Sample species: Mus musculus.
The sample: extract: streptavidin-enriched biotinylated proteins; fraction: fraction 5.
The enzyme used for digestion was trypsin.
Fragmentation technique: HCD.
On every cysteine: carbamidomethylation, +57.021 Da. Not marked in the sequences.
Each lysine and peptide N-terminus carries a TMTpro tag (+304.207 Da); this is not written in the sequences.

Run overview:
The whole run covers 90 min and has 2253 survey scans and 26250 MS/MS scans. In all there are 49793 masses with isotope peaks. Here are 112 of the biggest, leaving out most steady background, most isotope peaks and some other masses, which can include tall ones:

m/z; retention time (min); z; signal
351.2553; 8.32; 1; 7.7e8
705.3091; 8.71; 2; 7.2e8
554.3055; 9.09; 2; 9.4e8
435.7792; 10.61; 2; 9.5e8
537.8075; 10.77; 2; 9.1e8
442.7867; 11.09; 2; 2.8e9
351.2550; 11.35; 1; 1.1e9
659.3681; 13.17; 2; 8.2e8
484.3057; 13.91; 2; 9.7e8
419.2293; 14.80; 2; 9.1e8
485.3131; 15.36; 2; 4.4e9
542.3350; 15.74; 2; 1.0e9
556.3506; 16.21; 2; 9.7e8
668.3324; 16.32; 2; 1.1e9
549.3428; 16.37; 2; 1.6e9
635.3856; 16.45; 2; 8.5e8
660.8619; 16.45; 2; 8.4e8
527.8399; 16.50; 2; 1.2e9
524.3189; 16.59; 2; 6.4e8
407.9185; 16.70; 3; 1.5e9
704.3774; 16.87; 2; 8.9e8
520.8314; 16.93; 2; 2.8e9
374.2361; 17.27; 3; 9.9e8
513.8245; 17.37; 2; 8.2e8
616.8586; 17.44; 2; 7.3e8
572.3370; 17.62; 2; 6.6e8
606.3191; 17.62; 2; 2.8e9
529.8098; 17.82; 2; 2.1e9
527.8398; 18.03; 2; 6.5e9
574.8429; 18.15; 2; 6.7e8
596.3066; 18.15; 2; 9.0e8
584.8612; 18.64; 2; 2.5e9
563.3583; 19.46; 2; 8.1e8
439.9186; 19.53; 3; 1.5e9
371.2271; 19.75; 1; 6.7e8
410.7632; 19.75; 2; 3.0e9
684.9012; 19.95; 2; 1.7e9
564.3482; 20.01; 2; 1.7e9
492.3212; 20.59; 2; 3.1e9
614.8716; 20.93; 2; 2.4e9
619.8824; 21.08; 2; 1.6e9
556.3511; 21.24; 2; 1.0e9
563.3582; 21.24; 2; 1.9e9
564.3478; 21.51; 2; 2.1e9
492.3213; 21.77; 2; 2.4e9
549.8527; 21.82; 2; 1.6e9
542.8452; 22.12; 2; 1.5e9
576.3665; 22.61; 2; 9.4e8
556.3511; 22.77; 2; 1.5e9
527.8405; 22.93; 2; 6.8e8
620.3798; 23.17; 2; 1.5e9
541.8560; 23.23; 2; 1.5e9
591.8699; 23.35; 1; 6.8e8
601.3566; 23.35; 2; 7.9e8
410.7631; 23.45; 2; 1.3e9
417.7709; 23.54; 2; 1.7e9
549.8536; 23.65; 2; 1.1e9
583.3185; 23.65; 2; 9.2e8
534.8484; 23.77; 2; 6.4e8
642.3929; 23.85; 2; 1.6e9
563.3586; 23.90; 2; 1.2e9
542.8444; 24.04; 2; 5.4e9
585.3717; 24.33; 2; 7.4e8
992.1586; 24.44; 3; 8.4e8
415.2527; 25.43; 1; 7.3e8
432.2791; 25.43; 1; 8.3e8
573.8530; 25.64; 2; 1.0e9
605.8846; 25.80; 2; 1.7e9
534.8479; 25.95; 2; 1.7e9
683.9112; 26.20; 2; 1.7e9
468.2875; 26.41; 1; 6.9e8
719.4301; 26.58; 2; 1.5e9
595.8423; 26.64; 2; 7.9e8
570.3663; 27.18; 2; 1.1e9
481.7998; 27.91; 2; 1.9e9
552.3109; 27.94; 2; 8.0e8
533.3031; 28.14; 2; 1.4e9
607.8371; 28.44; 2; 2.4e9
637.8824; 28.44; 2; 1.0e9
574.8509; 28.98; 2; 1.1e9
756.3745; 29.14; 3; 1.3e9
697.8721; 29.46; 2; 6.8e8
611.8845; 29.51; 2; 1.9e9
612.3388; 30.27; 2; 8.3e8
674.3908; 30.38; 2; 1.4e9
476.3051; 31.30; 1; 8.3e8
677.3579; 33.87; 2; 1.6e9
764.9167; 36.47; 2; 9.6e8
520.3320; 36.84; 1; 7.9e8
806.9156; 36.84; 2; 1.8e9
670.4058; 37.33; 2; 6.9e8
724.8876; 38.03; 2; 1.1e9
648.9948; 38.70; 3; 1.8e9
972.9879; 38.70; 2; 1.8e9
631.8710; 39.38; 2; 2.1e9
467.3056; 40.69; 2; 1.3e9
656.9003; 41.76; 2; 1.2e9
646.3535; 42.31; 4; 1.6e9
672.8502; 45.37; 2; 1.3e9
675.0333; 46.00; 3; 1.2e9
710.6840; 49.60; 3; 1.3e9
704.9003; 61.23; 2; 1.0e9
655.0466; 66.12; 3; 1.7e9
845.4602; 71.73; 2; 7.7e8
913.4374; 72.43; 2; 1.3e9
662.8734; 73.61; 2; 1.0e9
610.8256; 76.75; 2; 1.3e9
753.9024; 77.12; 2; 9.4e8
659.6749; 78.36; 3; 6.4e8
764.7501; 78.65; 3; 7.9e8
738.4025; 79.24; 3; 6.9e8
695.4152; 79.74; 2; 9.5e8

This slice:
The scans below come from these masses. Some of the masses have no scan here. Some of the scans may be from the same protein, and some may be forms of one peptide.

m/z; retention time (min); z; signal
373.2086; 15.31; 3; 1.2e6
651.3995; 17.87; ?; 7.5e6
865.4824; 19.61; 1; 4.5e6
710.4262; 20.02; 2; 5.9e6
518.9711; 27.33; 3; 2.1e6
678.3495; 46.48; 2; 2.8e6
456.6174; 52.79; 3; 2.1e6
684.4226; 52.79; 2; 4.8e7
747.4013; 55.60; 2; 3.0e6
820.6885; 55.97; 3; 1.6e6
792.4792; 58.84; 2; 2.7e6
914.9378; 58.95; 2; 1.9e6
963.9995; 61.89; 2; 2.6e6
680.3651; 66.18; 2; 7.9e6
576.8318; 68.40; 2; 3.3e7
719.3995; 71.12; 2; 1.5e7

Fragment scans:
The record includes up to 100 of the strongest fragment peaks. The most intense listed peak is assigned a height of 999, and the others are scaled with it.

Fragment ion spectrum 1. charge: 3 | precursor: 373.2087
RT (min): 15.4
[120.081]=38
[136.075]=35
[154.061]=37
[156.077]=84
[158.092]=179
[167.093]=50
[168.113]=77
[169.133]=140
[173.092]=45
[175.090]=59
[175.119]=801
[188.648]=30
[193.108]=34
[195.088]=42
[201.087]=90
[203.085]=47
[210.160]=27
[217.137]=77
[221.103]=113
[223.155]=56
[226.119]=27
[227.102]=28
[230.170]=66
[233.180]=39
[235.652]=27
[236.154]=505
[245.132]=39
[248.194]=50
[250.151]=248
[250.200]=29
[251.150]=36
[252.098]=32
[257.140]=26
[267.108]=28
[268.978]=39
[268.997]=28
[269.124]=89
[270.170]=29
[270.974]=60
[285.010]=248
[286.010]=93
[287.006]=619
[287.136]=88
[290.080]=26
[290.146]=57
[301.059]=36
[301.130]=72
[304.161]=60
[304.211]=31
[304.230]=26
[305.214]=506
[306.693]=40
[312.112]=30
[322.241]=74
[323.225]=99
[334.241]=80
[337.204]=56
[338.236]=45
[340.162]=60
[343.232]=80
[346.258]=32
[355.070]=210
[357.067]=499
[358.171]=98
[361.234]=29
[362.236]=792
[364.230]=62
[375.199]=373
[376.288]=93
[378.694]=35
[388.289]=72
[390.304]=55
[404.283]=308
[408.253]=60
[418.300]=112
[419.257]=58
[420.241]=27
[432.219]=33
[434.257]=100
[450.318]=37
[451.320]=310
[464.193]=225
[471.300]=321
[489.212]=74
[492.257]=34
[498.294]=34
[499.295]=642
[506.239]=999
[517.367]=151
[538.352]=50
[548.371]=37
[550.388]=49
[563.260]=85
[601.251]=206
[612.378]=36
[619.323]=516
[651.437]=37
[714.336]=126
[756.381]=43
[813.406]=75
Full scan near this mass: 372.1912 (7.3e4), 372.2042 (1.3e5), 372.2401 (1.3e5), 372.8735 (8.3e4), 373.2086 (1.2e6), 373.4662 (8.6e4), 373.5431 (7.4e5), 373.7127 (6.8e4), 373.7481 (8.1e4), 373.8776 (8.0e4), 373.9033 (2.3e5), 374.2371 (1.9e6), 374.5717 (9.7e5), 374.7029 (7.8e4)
Fragment annotation: 158.09 [y1-NH3] | 173.09 [int. AE-CO] | 175.09 [int. MA-CO] | 175.12 [y1] | 201.09 [int. AE] | 203.09 [int. MA] | 217.14 [int. LM-CO] | 223.16 [int. HL-CO] | 245.13 [int. LM] | 250.15 [b2^2+] | 251.15 [int. HL] | 287.14 [y2-NH3] | 304.16 [y2] | 305.21 [cleaved tag] | 306.69 [b3^2+] | 334.24 [a1] | 358.17 [y3-NH3] | 362.24 [b1] | 375.20 [y3] | 378.69 [y6^2+] | 471.30 [a2] | 489.21 [y4-NH3] | 499.30 [b2] | 506.24 [y4] | 612.38 [b3] | 619.32 [y5] | 756.38 [y6]
Rank 1: GHLMAER (confidence 99%)
Source protein: PEX5-related protein (Pex5l, Q8C437)

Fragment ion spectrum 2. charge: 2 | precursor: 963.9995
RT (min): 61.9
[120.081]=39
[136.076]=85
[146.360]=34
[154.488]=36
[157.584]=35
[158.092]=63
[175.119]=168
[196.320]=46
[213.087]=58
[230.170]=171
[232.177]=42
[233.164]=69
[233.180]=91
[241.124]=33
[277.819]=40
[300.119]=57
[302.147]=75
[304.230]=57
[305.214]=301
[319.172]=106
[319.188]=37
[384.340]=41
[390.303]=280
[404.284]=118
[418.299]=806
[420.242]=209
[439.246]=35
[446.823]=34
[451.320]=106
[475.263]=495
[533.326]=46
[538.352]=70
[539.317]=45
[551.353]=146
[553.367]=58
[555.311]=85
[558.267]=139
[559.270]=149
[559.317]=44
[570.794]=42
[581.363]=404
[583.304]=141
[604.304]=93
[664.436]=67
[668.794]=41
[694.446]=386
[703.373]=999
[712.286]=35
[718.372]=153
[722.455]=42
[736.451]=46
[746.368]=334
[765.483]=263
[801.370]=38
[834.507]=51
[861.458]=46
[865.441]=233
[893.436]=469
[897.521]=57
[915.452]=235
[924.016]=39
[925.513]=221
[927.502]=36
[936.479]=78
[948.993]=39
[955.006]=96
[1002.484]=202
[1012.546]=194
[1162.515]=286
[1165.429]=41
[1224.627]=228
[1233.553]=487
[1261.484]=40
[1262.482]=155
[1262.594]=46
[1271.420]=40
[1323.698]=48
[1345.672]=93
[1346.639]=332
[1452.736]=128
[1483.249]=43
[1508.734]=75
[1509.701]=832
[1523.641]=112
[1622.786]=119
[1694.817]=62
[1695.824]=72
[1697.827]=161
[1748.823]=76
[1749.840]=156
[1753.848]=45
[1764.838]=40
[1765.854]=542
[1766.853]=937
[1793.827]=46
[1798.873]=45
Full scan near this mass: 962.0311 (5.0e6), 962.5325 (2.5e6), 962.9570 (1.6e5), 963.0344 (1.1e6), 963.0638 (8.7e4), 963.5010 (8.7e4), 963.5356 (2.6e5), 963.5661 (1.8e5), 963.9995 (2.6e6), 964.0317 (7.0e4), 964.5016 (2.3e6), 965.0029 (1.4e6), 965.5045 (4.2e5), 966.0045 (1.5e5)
Fragment annotation: 136.08 [imm(Y)] | 158.09 [y1-NH3] | 175.12 [y1] | 213.09 [int. PD] | 300.12 [int. SPD] | 302.15 [y3-NH3] | 305.21 [cleaved tag] | 319.17 [y3] | 390.30 [a1] | 418.30 [b1] | 475.26 [y5] | 553.37 [a2] | 581.36 [b2] | 604.30 [y6] | 694.45 [b3] | 703.37 [y7] | 765.48 [b4] | 801.37 [y8-NH3] | 897.52 [a5] | 915.45 [y9] | 925.51 [b5] | 1002.48 [y10] | 1012.55 [b6] | 1162.52 [y11] | 1224.63 [b8] | 1233.55 [y12] | 1323.70 [b9] | 1346.64 [y13] | 1452.74 [b10] | 1509.70 [y14]
Rank 1: IYLACSPDVEGVSGR (confidence 99%)
Source protein: Retinol dehydrogenase 14 (Rdh14, Q9ERI6)

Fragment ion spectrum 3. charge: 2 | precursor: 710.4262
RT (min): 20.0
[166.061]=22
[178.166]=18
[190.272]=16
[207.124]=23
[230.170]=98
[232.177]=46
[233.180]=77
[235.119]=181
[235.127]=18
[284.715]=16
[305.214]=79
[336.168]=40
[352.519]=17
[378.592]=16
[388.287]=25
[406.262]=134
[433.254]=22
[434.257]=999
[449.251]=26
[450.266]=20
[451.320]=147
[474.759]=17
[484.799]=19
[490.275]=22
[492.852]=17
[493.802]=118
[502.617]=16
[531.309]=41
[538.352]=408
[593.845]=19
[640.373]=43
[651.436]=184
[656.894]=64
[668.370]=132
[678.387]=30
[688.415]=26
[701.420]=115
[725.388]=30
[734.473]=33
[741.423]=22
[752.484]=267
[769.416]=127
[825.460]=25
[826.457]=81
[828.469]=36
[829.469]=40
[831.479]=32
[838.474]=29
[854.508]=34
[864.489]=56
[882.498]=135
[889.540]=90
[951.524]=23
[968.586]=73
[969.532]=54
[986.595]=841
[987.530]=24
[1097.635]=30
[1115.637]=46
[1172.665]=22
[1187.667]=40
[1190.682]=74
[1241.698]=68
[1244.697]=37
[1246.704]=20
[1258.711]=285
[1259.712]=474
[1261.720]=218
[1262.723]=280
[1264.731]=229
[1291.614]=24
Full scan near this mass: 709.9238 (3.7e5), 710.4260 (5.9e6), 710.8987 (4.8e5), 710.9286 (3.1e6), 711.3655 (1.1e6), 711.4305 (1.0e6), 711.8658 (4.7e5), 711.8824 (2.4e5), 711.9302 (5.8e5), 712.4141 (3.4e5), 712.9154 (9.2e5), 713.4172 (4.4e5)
Fragment annotation: 207.12 [int. PH-CO] | 235.12 [int. PH] | 305.21 [cleaved tag] | 336.17 [int. PHT] | 406.26 [a1] | 434.26 [b1] | 449.25 [int. PHTI] | 451.32 [y1] | 484.80 [y6-H2O^2+] | 493.80 [y6^2+] | 531.31 [b2] | 538.35 [y2] | 640.37 [a3] | 651.44 [y3] | 668.37 [b3] | 701.42 [precursor-H2O^2+] | 734.47 [y4-H2O] | 741.42 [a4] | 752.48 [y4] | 769.42 [b4] | 854.51 [a5] | 864.49 [b5-H2O] | 882.50 [b5] | 889.54 [y5] | 951.52 [b6-H2O] | 968.59 [y6-H2O] | 969.53 [b6] | 986.60 [y6]
Rank 1: EPHTISK (confidence 99%)
Source protein: Lysophospholipase D GDPD1 (Gdpd1, Q9CRY7)

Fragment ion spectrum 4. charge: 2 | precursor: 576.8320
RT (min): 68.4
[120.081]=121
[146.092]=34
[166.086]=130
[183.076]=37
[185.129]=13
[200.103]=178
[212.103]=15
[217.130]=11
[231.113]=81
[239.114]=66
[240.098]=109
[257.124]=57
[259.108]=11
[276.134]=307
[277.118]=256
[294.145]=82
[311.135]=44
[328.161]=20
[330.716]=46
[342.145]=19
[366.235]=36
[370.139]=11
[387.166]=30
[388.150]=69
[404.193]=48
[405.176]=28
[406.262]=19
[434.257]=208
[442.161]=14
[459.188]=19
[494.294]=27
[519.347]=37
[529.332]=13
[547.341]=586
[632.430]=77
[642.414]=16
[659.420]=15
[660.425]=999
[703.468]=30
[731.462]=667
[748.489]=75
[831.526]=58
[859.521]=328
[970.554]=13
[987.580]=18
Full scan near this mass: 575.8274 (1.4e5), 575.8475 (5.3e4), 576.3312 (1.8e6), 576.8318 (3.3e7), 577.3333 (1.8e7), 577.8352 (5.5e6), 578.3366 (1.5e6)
Fragment annotation: no assignments
Rank 1: no reliable match

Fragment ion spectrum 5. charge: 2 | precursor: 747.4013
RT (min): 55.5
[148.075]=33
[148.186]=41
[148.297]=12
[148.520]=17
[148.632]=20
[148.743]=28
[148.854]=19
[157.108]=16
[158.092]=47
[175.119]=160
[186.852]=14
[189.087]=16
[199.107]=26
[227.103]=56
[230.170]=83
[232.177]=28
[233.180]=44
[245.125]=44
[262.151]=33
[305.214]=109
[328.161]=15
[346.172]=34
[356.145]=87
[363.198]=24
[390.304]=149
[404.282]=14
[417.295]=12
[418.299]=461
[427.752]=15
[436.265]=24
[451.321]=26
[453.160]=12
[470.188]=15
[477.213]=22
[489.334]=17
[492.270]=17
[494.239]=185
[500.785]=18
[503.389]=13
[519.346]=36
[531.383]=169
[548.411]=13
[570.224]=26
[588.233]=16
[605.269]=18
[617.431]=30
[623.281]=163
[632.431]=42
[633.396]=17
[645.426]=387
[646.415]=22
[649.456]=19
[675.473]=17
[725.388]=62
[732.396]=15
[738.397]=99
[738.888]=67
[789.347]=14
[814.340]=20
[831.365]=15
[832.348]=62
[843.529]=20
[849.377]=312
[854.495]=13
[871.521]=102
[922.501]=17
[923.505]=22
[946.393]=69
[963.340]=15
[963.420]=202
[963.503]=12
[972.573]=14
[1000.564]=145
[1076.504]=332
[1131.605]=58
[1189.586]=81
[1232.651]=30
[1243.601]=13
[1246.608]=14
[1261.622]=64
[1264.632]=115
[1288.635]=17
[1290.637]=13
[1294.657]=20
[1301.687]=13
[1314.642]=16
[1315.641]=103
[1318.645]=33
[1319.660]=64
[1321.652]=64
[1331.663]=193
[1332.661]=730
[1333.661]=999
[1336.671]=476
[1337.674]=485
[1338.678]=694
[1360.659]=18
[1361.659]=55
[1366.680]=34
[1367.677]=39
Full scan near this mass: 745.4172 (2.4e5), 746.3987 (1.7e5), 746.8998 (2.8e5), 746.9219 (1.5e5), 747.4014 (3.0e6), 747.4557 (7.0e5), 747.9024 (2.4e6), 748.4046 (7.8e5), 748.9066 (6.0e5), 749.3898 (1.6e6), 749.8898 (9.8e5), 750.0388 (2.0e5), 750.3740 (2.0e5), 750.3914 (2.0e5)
Fragment annotation: 157.11 [y1-H2O] | 158.09 [y1-NH3] | 175.12 [y1] | 245.13 [y2-NH3] | 262.15 [y2] | 305.21 [cleaved tag] | 346.17 [y3-NH3] | 356.15 [int. PEE] | 363.20 [y3] | 390.30 [a1] | 418.30 [b1] | 470.19 [int. NPEE] | 477.21 [y4-NH3] | 494.24 [y4] | 503.39 [a2] | 531.38 [b2] | 588.23 [int. PEEMT] | 605.27 [y5-H2O] | 617.43 [a3] | 623.28 [y5] | 645.43 [b3] | 738.40 [precursor-H2O^2+] | 738.89 [precursor-NH3^2+] | 831.37 [y7-H2O] | 832.35 [y7-NH3] | 843.53 [a5] | 849.38 [y7] | 854.50 [b5-NH3] | 871.52 [b5] | 946.39 [y8-NH3] | 963.42 [y8] | 972.57 [a6] | 1000.56 [b6] | 1076.50 [y9] | 1131.61 [b7] | 1232.65 [b8]
Rank 1: LLNPEEMTSR (confidence 99%)
Source protein: Protein arginine N-methyltransferase 8 (Prmt8, Q6PAK3)

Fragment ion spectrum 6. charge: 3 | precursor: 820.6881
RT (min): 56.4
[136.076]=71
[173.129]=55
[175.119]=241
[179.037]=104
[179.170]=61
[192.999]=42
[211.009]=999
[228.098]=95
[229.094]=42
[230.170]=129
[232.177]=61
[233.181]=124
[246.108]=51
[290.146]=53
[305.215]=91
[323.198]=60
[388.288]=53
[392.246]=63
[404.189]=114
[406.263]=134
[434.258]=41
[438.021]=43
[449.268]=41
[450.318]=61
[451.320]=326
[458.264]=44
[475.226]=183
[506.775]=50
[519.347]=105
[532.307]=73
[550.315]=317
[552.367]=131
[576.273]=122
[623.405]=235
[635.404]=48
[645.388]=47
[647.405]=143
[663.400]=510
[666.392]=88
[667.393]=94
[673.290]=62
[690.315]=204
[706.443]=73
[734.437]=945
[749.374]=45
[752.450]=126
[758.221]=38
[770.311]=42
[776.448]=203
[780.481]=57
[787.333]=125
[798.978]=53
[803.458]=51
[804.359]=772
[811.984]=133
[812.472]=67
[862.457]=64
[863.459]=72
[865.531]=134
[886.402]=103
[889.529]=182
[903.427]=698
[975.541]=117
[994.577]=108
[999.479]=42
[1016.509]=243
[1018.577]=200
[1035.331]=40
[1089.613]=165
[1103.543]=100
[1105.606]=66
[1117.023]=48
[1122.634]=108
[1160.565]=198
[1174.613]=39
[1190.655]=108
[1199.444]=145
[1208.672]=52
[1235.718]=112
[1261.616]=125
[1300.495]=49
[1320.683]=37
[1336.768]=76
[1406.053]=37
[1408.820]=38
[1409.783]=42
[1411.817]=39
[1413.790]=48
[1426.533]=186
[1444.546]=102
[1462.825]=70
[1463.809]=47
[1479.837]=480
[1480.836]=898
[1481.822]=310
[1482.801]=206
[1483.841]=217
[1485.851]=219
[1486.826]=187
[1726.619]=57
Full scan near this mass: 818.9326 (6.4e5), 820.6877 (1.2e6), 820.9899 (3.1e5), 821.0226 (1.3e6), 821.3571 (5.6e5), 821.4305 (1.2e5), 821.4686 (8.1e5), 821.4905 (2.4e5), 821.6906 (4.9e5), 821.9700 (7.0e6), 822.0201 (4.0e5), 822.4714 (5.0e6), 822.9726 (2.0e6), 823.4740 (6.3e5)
Fragment annotation: no assignments
Rank 1: none found

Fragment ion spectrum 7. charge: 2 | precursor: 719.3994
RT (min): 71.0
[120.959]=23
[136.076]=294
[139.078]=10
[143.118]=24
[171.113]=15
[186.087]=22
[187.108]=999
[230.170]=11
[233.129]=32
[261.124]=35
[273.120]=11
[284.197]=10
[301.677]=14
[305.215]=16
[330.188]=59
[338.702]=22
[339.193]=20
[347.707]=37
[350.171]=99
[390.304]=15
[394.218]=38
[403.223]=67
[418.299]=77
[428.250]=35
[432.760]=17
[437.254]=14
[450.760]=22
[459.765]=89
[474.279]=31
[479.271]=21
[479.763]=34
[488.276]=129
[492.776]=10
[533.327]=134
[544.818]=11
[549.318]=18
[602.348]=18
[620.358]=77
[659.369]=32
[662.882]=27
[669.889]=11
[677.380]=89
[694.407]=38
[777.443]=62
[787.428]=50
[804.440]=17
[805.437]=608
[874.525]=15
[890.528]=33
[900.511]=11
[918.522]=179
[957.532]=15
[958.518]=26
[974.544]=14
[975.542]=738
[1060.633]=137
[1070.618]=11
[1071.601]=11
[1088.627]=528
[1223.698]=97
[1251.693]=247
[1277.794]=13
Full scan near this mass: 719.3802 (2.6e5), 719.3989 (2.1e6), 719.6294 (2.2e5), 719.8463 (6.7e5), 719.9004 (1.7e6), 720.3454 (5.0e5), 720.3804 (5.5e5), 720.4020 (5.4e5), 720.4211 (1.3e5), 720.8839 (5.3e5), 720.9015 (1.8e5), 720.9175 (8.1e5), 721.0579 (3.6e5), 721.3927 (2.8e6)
Fragment annotation: 136.08 [imm(Y)] | 143.12 [int. LG-CO] | 171.11 [int. LG] | 186.09 [int. GQ] | 187.11 [y2] | 233.13 [int. YP-CO] | 261.12 [int. YP] | 273.12 [int. SGQ] | 284.20 [int. LGL] | 305.22 [cleaved tag] | 350.17 [y3] | 390.30 [a1] | 418.30 [b1] | 533.33 [b2] | 602.35 [b3-H2O] | 620.36 [b3] | 659.37 [b4-H2O] | 677.38 [b4] | 777.44 [a5] | 787.43 [b5-H2O] | 805.44 [b5] | 890.53 [a6] | 900.51 [b6-H2O] | 918.52 [b6] | 957.53 [b7-H2O] | 958.52 [b7-NH3] | 975.54 [b7] | 1060.63 [a8] | 1070.62 [b8-H2O] | 1071.60 [b8-NH3] | 1088.63 [b8] | 1223.70 [a9] | 1251.69 [b9]
Rank 1: LDSGQLGLYPA (confidence 99%)
Source protein: Protein kinase C and casein kinase substrate in neurons protein 1 (Pacsin1, Q61644)

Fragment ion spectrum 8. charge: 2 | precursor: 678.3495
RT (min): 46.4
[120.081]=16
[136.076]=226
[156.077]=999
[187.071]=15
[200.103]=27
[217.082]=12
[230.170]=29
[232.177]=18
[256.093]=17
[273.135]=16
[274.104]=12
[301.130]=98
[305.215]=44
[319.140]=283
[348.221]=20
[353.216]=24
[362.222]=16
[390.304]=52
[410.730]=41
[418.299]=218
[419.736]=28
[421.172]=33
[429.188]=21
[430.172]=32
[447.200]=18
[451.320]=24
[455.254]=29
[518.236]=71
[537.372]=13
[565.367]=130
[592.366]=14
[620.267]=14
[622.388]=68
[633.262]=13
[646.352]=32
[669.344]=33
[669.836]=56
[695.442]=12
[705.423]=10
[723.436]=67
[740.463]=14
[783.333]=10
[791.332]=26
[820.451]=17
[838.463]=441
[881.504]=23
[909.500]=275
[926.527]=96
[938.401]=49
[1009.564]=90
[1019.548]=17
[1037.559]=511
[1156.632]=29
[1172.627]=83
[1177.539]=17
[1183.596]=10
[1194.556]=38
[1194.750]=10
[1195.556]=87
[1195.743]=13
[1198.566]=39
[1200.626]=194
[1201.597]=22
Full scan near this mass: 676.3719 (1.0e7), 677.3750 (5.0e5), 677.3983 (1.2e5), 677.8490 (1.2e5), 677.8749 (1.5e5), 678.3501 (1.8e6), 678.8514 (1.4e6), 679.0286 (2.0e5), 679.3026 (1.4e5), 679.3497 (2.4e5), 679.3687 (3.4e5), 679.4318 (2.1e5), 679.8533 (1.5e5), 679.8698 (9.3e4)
Fragment annotation: 120.08 [imm(F)] | 136.08 [imm(Y)] | 156.08 [y1] | 187.07 [int. DA] | 200.10 [int. AQ] | 217.08 [int. TD] | 256.09 [int. GTD-H2O] | 274.10 [int. GTD] | 301.13 [y2-H2O] | 305.22 [cleaved tag] | 319.14 [y2] | 390.30 [a1] | 418.30 [b1] | 421.17 [int. FGTD] | 429.19 [y3-H2O] | 430.17 [y3-NH3] | 447.20 [y3] | 518.24 [y4] | 537.37 [a2] | 565.37 [b2] | 622.39 [b3] | 633.26 [y5] | 669.34 [precursor-H2O^2+] | 669.84 [precursor-NH3^2+] | 695.44 [a4] | 705.42 [b4-H2O] | 723.44 [b4] | 791.33 [y7] | 820.45 [b5-H2O] | 838.46 [b5] | 881.50 [a6] | 909.50 [b6] | 938.40 [y8] | 1009.56 [a7] | 1019.55 [b7-H2O] | 1037.56 [b7] | 1172.63 [a8] | 1183.60 [b8-NH3] | 1200.63 [b8]
Rank 1: LFGTDAQYH (confidence 99%)
Source protein: Methylsterol monooxygenase 1 (Msmo1, Q9CRA4)

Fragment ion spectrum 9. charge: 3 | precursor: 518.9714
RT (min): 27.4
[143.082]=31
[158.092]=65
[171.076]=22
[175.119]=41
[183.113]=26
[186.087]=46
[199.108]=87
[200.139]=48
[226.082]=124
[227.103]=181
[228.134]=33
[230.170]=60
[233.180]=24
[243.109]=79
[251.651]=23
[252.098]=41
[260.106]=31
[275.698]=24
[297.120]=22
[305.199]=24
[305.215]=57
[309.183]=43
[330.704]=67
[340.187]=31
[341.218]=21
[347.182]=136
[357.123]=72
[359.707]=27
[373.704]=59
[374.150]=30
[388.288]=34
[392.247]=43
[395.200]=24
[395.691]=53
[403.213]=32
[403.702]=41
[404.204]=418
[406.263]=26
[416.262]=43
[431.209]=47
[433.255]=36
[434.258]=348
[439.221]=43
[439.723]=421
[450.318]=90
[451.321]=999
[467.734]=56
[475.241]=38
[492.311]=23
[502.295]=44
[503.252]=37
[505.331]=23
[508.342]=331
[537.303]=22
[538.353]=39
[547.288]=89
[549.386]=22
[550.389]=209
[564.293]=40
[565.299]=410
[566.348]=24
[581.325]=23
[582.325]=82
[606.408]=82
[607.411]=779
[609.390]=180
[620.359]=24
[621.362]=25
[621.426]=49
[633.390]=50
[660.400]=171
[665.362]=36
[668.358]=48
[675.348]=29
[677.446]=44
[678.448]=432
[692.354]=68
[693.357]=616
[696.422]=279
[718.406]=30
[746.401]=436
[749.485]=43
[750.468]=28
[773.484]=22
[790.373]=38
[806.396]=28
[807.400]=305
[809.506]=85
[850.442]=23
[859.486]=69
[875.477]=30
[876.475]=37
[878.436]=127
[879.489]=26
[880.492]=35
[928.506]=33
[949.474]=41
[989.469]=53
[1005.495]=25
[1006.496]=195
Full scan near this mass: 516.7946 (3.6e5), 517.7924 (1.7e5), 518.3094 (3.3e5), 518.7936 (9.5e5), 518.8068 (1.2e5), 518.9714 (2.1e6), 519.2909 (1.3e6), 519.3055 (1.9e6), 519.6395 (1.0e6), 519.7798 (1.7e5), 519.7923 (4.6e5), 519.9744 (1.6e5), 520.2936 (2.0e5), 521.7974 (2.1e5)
Fragment annotation: 305.20 [y3^2+] | 305.22 [cleaved tag] | 340.19 [int. PEL] | 392.25 [b1] | 451.32 [y1] | 492.31 [a2] | 502.30 [b2-H2O] | 508.34 [y2] | 609.39 [y3] | 696.42 [y4] | 718.41 [a4] | 746.40 [b4] | 809.51 [y5] | 859.49 [b5] | 928.51 [b6-H2O]
Rank 1: SQPELSTGK (confidence 99%)
Source protein: PEX5-related protein (Pex5l, Q8C437)

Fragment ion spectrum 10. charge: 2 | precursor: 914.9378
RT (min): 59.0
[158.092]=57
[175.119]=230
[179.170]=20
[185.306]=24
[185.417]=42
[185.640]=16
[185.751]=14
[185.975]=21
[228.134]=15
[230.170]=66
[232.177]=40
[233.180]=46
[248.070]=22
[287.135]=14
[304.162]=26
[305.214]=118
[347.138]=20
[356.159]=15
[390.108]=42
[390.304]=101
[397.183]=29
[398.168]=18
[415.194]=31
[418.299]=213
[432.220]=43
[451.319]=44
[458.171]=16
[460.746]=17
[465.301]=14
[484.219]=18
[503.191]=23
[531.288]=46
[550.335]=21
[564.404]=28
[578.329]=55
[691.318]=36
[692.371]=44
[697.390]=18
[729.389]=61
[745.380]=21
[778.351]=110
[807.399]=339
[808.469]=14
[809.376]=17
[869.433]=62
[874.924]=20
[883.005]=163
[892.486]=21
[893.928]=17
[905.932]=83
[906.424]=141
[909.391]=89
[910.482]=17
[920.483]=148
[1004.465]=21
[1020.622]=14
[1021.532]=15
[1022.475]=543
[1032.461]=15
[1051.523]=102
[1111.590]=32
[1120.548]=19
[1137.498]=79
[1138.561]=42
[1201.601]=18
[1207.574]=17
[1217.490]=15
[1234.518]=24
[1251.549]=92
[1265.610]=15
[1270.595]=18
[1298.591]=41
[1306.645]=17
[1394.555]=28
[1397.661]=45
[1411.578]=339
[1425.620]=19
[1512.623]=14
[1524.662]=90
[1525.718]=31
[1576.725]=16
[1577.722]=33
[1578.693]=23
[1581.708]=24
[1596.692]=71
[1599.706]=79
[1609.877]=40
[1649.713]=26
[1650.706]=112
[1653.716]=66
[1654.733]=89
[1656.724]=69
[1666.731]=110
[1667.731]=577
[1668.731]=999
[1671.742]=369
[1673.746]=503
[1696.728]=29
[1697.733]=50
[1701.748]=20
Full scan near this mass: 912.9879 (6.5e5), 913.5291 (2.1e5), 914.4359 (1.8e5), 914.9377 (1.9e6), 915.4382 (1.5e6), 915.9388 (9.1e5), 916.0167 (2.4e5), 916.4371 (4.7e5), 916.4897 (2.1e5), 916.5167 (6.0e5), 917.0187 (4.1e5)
Fragment annotation: 158.09 [y1-NH3] | 175.12 [y1] | 228.13 [int. VQ] | 248.07 [int. SC] | 287.14 [y2-NH3] | 304.16 [y2] | 305.21 [cleaved tag] | 347.14 [int. SCV] | 390.11 [int. CND] | 390.30 [a1] | 415.19 [y3-NH3] | 418.30 [b1] | 432.22 [y3] | 503.19 [int. CNDL] | 531.29 [y4] | 550.34 [a2] | 578.33 [b2] | 691.32 [y5] | 692.37 [b3] | 778.35 [y6] | 807.40 [b4] | 892.49 [a5] | 905.93 [precursor-H2O^2+] | 906.42 [precursor-NH3^2+] | 909.39 [y7] | 920.48 [b5] | 1004.47 [y8-H2O] | 1022.48 [y8] | 1051.52 [b6] | 1120.55 [b7-H2O] | 1137.50 [y9] | 1138.56 [b7] | 1234.52 [y10-NH3] | 1251.55 [y10] | 1270.60 [a8] | 1298.59 [b8] | 1394.56 [y11-NH3] | 1397.66 [b9] | 1411.58 [y11] | 1525.72 [b10]
Rank 1: LCNDLMSCVQER (confidence 99%)
Source protein: Protein kinase C and casein kinase substrate in neurons protein 1 (Pacsin1, Q61644)

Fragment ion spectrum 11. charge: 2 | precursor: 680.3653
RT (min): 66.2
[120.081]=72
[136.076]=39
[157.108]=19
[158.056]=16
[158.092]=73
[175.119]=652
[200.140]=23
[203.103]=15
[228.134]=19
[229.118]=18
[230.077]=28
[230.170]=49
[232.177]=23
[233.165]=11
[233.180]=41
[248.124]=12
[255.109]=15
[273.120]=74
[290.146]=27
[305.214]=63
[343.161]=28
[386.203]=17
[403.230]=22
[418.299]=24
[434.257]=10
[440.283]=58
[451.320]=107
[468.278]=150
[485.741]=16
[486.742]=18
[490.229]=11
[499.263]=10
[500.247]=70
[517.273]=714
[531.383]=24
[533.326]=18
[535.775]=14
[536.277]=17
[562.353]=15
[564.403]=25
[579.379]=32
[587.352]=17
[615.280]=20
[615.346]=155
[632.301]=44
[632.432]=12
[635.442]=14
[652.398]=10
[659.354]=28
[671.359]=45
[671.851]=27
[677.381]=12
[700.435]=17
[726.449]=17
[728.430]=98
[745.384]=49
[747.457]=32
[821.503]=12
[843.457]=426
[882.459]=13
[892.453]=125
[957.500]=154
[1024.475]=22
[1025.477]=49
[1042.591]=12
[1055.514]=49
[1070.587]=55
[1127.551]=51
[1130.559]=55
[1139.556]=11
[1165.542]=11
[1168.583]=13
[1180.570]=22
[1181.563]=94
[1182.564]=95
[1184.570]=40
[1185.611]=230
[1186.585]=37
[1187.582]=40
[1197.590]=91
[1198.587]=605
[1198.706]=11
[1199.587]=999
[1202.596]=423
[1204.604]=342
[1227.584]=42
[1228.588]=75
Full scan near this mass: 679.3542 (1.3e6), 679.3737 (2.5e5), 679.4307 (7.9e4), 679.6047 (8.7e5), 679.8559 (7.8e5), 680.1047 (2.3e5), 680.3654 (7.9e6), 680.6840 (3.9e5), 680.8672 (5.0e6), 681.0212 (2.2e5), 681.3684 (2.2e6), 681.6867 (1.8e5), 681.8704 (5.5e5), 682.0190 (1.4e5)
Fragment annotation: 120.08 [imm(F)] | 136.08 [imm(Y)] | 157.11 [y1-H2O] | 158.09 [y1-NH3] | 175.12 [y1] | 200.14 [int. NL-CO] | 228.13 [int. NL] | 229.12 [int. LD] | 230.08 [int. DN] | 273.12 [y2-NH3] | 290.15 [y2] | 305.21 [cleaved tag] | 343.16 [int. LDN] | 386.20 [y3-NH3] | 403.23 [y3] | 440.28 [a1] | 468.28 [b1] | 490.23 [int. FLDN] | 499.26 [y4-H2O] | 500.25 [y4-NH3] | 517.27 [y4] | 587.35 [a2] | 615.35 [b2] | 632.30 [y5] | 671.36 [precursor-H2O^2+] | 671.85 [precursor-NH3^2+] | 700.44 [a3] | 728.43 [b3] | 745.38 [y6] | 843.46 [b4] | 892.45 [y7] | 957.50 [b5] | 1042.59 [a6] | 1070.59 [b6] | 1168.58 [b7-NH3] | 1185.61 [b7]
Rank 1: YFLDNLDR (confidence 99%)
Source protein: Guanine nucleotide-binding protein subunit alpha-12 (Gna12, P27600)

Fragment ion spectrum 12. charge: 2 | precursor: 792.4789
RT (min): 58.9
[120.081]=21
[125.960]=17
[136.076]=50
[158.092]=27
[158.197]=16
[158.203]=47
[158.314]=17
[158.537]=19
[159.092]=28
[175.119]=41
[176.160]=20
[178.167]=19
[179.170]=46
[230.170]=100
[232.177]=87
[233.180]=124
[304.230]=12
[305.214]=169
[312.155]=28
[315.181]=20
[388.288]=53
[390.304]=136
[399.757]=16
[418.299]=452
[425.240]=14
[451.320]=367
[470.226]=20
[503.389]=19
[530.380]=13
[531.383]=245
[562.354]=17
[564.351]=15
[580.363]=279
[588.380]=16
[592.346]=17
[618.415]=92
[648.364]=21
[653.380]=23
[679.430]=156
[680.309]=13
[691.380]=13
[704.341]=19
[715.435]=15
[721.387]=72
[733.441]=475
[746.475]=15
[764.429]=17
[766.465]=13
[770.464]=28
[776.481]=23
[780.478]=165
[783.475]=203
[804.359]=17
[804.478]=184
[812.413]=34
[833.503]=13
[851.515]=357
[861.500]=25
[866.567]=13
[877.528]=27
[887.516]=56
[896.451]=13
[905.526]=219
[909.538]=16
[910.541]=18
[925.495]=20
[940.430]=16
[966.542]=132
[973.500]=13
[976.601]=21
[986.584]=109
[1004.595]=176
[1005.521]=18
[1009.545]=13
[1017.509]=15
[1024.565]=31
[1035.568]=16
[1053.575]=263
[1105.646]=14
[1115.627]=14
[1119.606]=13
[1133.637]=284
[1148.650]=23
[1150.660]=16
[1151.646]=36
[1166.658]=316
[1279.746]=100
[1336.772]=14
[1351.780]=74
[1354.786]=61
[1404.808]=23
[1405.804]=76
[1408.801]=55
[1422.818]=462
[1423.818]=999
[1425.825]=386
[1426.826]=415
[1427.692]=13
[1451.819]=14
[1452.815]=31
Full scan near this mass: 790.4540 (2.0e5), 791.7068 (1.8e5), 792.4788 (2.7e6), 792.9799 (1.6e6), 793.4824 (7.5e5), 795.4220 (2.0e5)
Fragment annotation: 305.21 [cleaved tag] | 390.30 [a1] | 418.30 [b1] | 451.32 [y1] | 503.39 [a2] | 531.38 [b2] | 562.35 [y2-H2O] | 580.36 [y2] | 618.42 [b3] | 679.43 [y3] | 715.44 [b4-H2O] | 733.44 [b4] | 776.48 [a5] | 780.48 [y4] | 783.48 [precursor-H2O^2+] | 804.48 [b5] | 833.50 [y5-H2O] | 851.52 [y5] | 877.53 [a6] | 887.52 [b6-H2O] | 905.53 [b6] | 966.54 [y6] | 976.60 [a7] | 986.58 [b7-H2O] | 1004.60 [b7] | 1035.57 [y7-H2O] | 1053.58 [y7] | 1105.65 [a8] | 1115.63 [b8-H2O] | 1133.64 [b8] | 1148.65 [y8-H2O] | 1166.66 [y8]
Rank 1: LLSDATVEK (confidence 99%)
Source protein: Protein FAM50A (Fam50a, Q9WV03)

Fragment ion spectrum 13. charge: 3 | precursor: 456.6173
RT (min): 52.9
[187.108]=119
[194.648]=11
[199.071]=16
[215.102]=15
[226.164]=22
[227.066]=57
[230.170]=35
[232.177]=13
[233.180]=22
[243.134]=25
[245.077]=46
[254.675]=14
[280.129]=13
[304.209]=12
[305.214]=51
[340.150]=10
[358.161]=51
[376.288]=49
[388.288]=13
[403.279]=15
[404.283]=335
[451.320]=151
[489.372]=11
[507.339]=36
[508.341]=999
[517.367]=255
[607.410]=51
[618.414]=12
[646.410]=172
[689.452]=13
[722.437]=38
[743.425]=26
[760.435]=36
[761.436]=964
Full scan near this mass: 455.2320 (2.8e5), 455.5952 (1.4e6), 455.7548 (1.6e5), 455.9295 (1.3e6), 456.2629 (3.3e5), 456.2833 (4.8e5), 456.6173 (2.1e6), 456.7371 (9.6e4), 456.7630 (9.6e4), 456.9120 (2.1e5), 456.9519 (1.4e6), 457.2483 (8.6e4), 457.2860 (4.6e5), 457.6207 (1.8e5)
Fragment annotation: 187.11 [int. DV-CO] | 215.10 [int. DV] | 226.16 [y1^2+] | 227.07 [int. ED-H2O] | 243.13 [int. LE] | 245.08 [int. ED] | 254.68 [y2^2+] | 304.21 [y3^2+] | 305.21 [cleaved tag] | 340.15 [int. LED-H2O] | 358.16 [int. LED] | 376.29 [a1] | 404.28 [b1] | 451.32 [y1] | 489.37 [a2] | 508.34 [y2] | 517.37 [b2] | 607.41 [y3] | 618.41 [a3] | 646.41 [b3] | 722.44 [y4] | 743.43 [b4-H2O] | 761.44 [b4]
Rank 1: VLEDVGK (confidence 99%)
Source protein: Protein kinase C and casein kinase substrate in neurons protein 1 (Pacsin1, Q61644)

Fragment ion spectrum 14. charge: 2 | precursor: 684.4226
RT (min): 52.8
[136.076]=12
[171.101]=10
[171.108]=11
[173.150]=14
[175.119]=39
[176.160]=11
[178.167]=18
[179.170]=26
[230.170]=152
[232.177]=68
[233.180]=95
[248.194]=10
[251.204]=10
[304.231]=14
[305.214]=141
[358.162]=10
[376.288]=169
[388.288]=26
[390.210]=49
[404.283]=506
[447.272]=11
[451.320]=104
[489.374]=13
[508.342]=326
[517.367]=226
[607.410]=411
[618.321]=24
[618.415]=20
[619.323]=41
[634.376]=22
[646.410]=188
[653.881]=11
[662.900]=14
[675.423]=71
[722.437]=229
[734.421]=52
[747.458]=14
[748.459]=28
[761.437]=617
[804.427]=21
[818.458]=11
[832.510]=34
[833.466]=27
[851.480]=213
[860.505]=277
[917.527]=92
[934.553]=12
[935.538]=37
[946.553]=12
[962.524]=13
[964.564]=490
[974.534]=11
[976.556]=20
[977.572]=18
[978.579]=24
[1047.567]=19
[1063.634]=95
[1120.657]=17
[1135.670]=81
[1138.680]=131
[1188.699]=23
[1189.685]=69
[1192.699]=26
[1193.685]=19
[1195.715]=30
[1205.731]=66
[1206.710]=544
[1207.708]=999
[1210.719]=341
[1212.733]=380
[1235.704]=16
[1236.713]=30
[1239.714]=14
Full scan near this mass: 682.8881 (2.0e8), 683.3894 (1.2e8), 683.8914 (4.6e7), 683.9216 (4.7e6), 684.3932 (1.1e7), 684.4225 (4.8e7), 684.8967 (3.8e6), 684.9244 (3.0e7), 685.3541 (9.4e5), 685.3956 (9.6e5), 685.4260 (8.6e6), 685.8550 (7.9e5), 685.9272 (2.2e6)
The same neutral mass as scan 13, at another charge and at about the same time. Recurring here: that scan's b1, b2, b3, b4, y1, y2, y3 and y4.
Fragment annotation: 305.21 [cleaved tag] | 358.16 [int. LED] | 376.29 [a1] | 404.28 [b1] | 451.32 [y1] | 489.37 [a2] | 508.34 [y2] | 517.37 [b2] | 607.41 [y3] | 618.42 [a3] | 646.41 [b3] | 675.42 [precursor-H2O^2+] | 722.44 [y4] | 761.44 [b4] | 832.51 [a5] | 833.47 [y5-H2O] | 851.48 [y5] | 860.51 [b5] | 917.53 [b6] | 946.55 [y6-H2O] | 964.56 [y6]
Rank 1: VLEDVGK (confidence 99%)
Source protein: Protein kinase C and casein kinase substrate in neurons protein 1 (Pacsin1, Q61644)

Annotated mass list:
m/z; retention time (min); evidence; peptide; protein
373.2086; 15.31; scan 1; GHLMAER; Pex5l
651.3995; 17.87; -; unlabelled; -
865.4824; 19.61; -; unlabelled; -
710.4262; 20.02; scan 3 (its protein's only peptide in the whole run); EPHTISK; Gdpd1 (rests on one peptide)
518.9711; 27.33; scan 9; SQPELSTGK; Pex5l
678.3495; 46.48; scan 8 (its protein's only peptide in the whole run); LFGTDAQYH; Msmo1 (rests on one peptide)
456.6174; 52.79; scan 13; VLEDVGK; Pacsin1
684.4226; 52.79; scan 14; VLEDVGK; Pacsin1
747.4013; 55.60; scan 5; LLNPEEMTSR; Prmt8
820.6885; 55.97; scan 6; unlabelled; -
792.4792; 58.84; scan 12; LLSDATVEK; Fam50a
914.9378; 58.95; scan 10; LCNDLMSCVQER; Pacsin1
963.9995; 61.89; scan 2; IYLACSPDVEGVSGR; Rdh14
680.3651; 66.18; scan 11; YFLDNLDR; Gna12
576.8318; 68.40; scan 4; unlabelled; -
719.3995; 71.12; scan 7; LDSGQLGLYPA; Pacsin1

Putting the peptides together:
- Scans 1 and 9: 2 peptides of PEX5-related protein (Pex5l, Q8C437). These scans cover residues 131-137 and 157-165 of its 567 residues.
- Scans 7, 10, 13 and 14: 3 peptides of Protein kinase C and casein kinase substrate in neurons protein 1 (Pacsin1, Q61644). These scans cover residues 35-46, 209-215 and 425-435 of its 441 residues.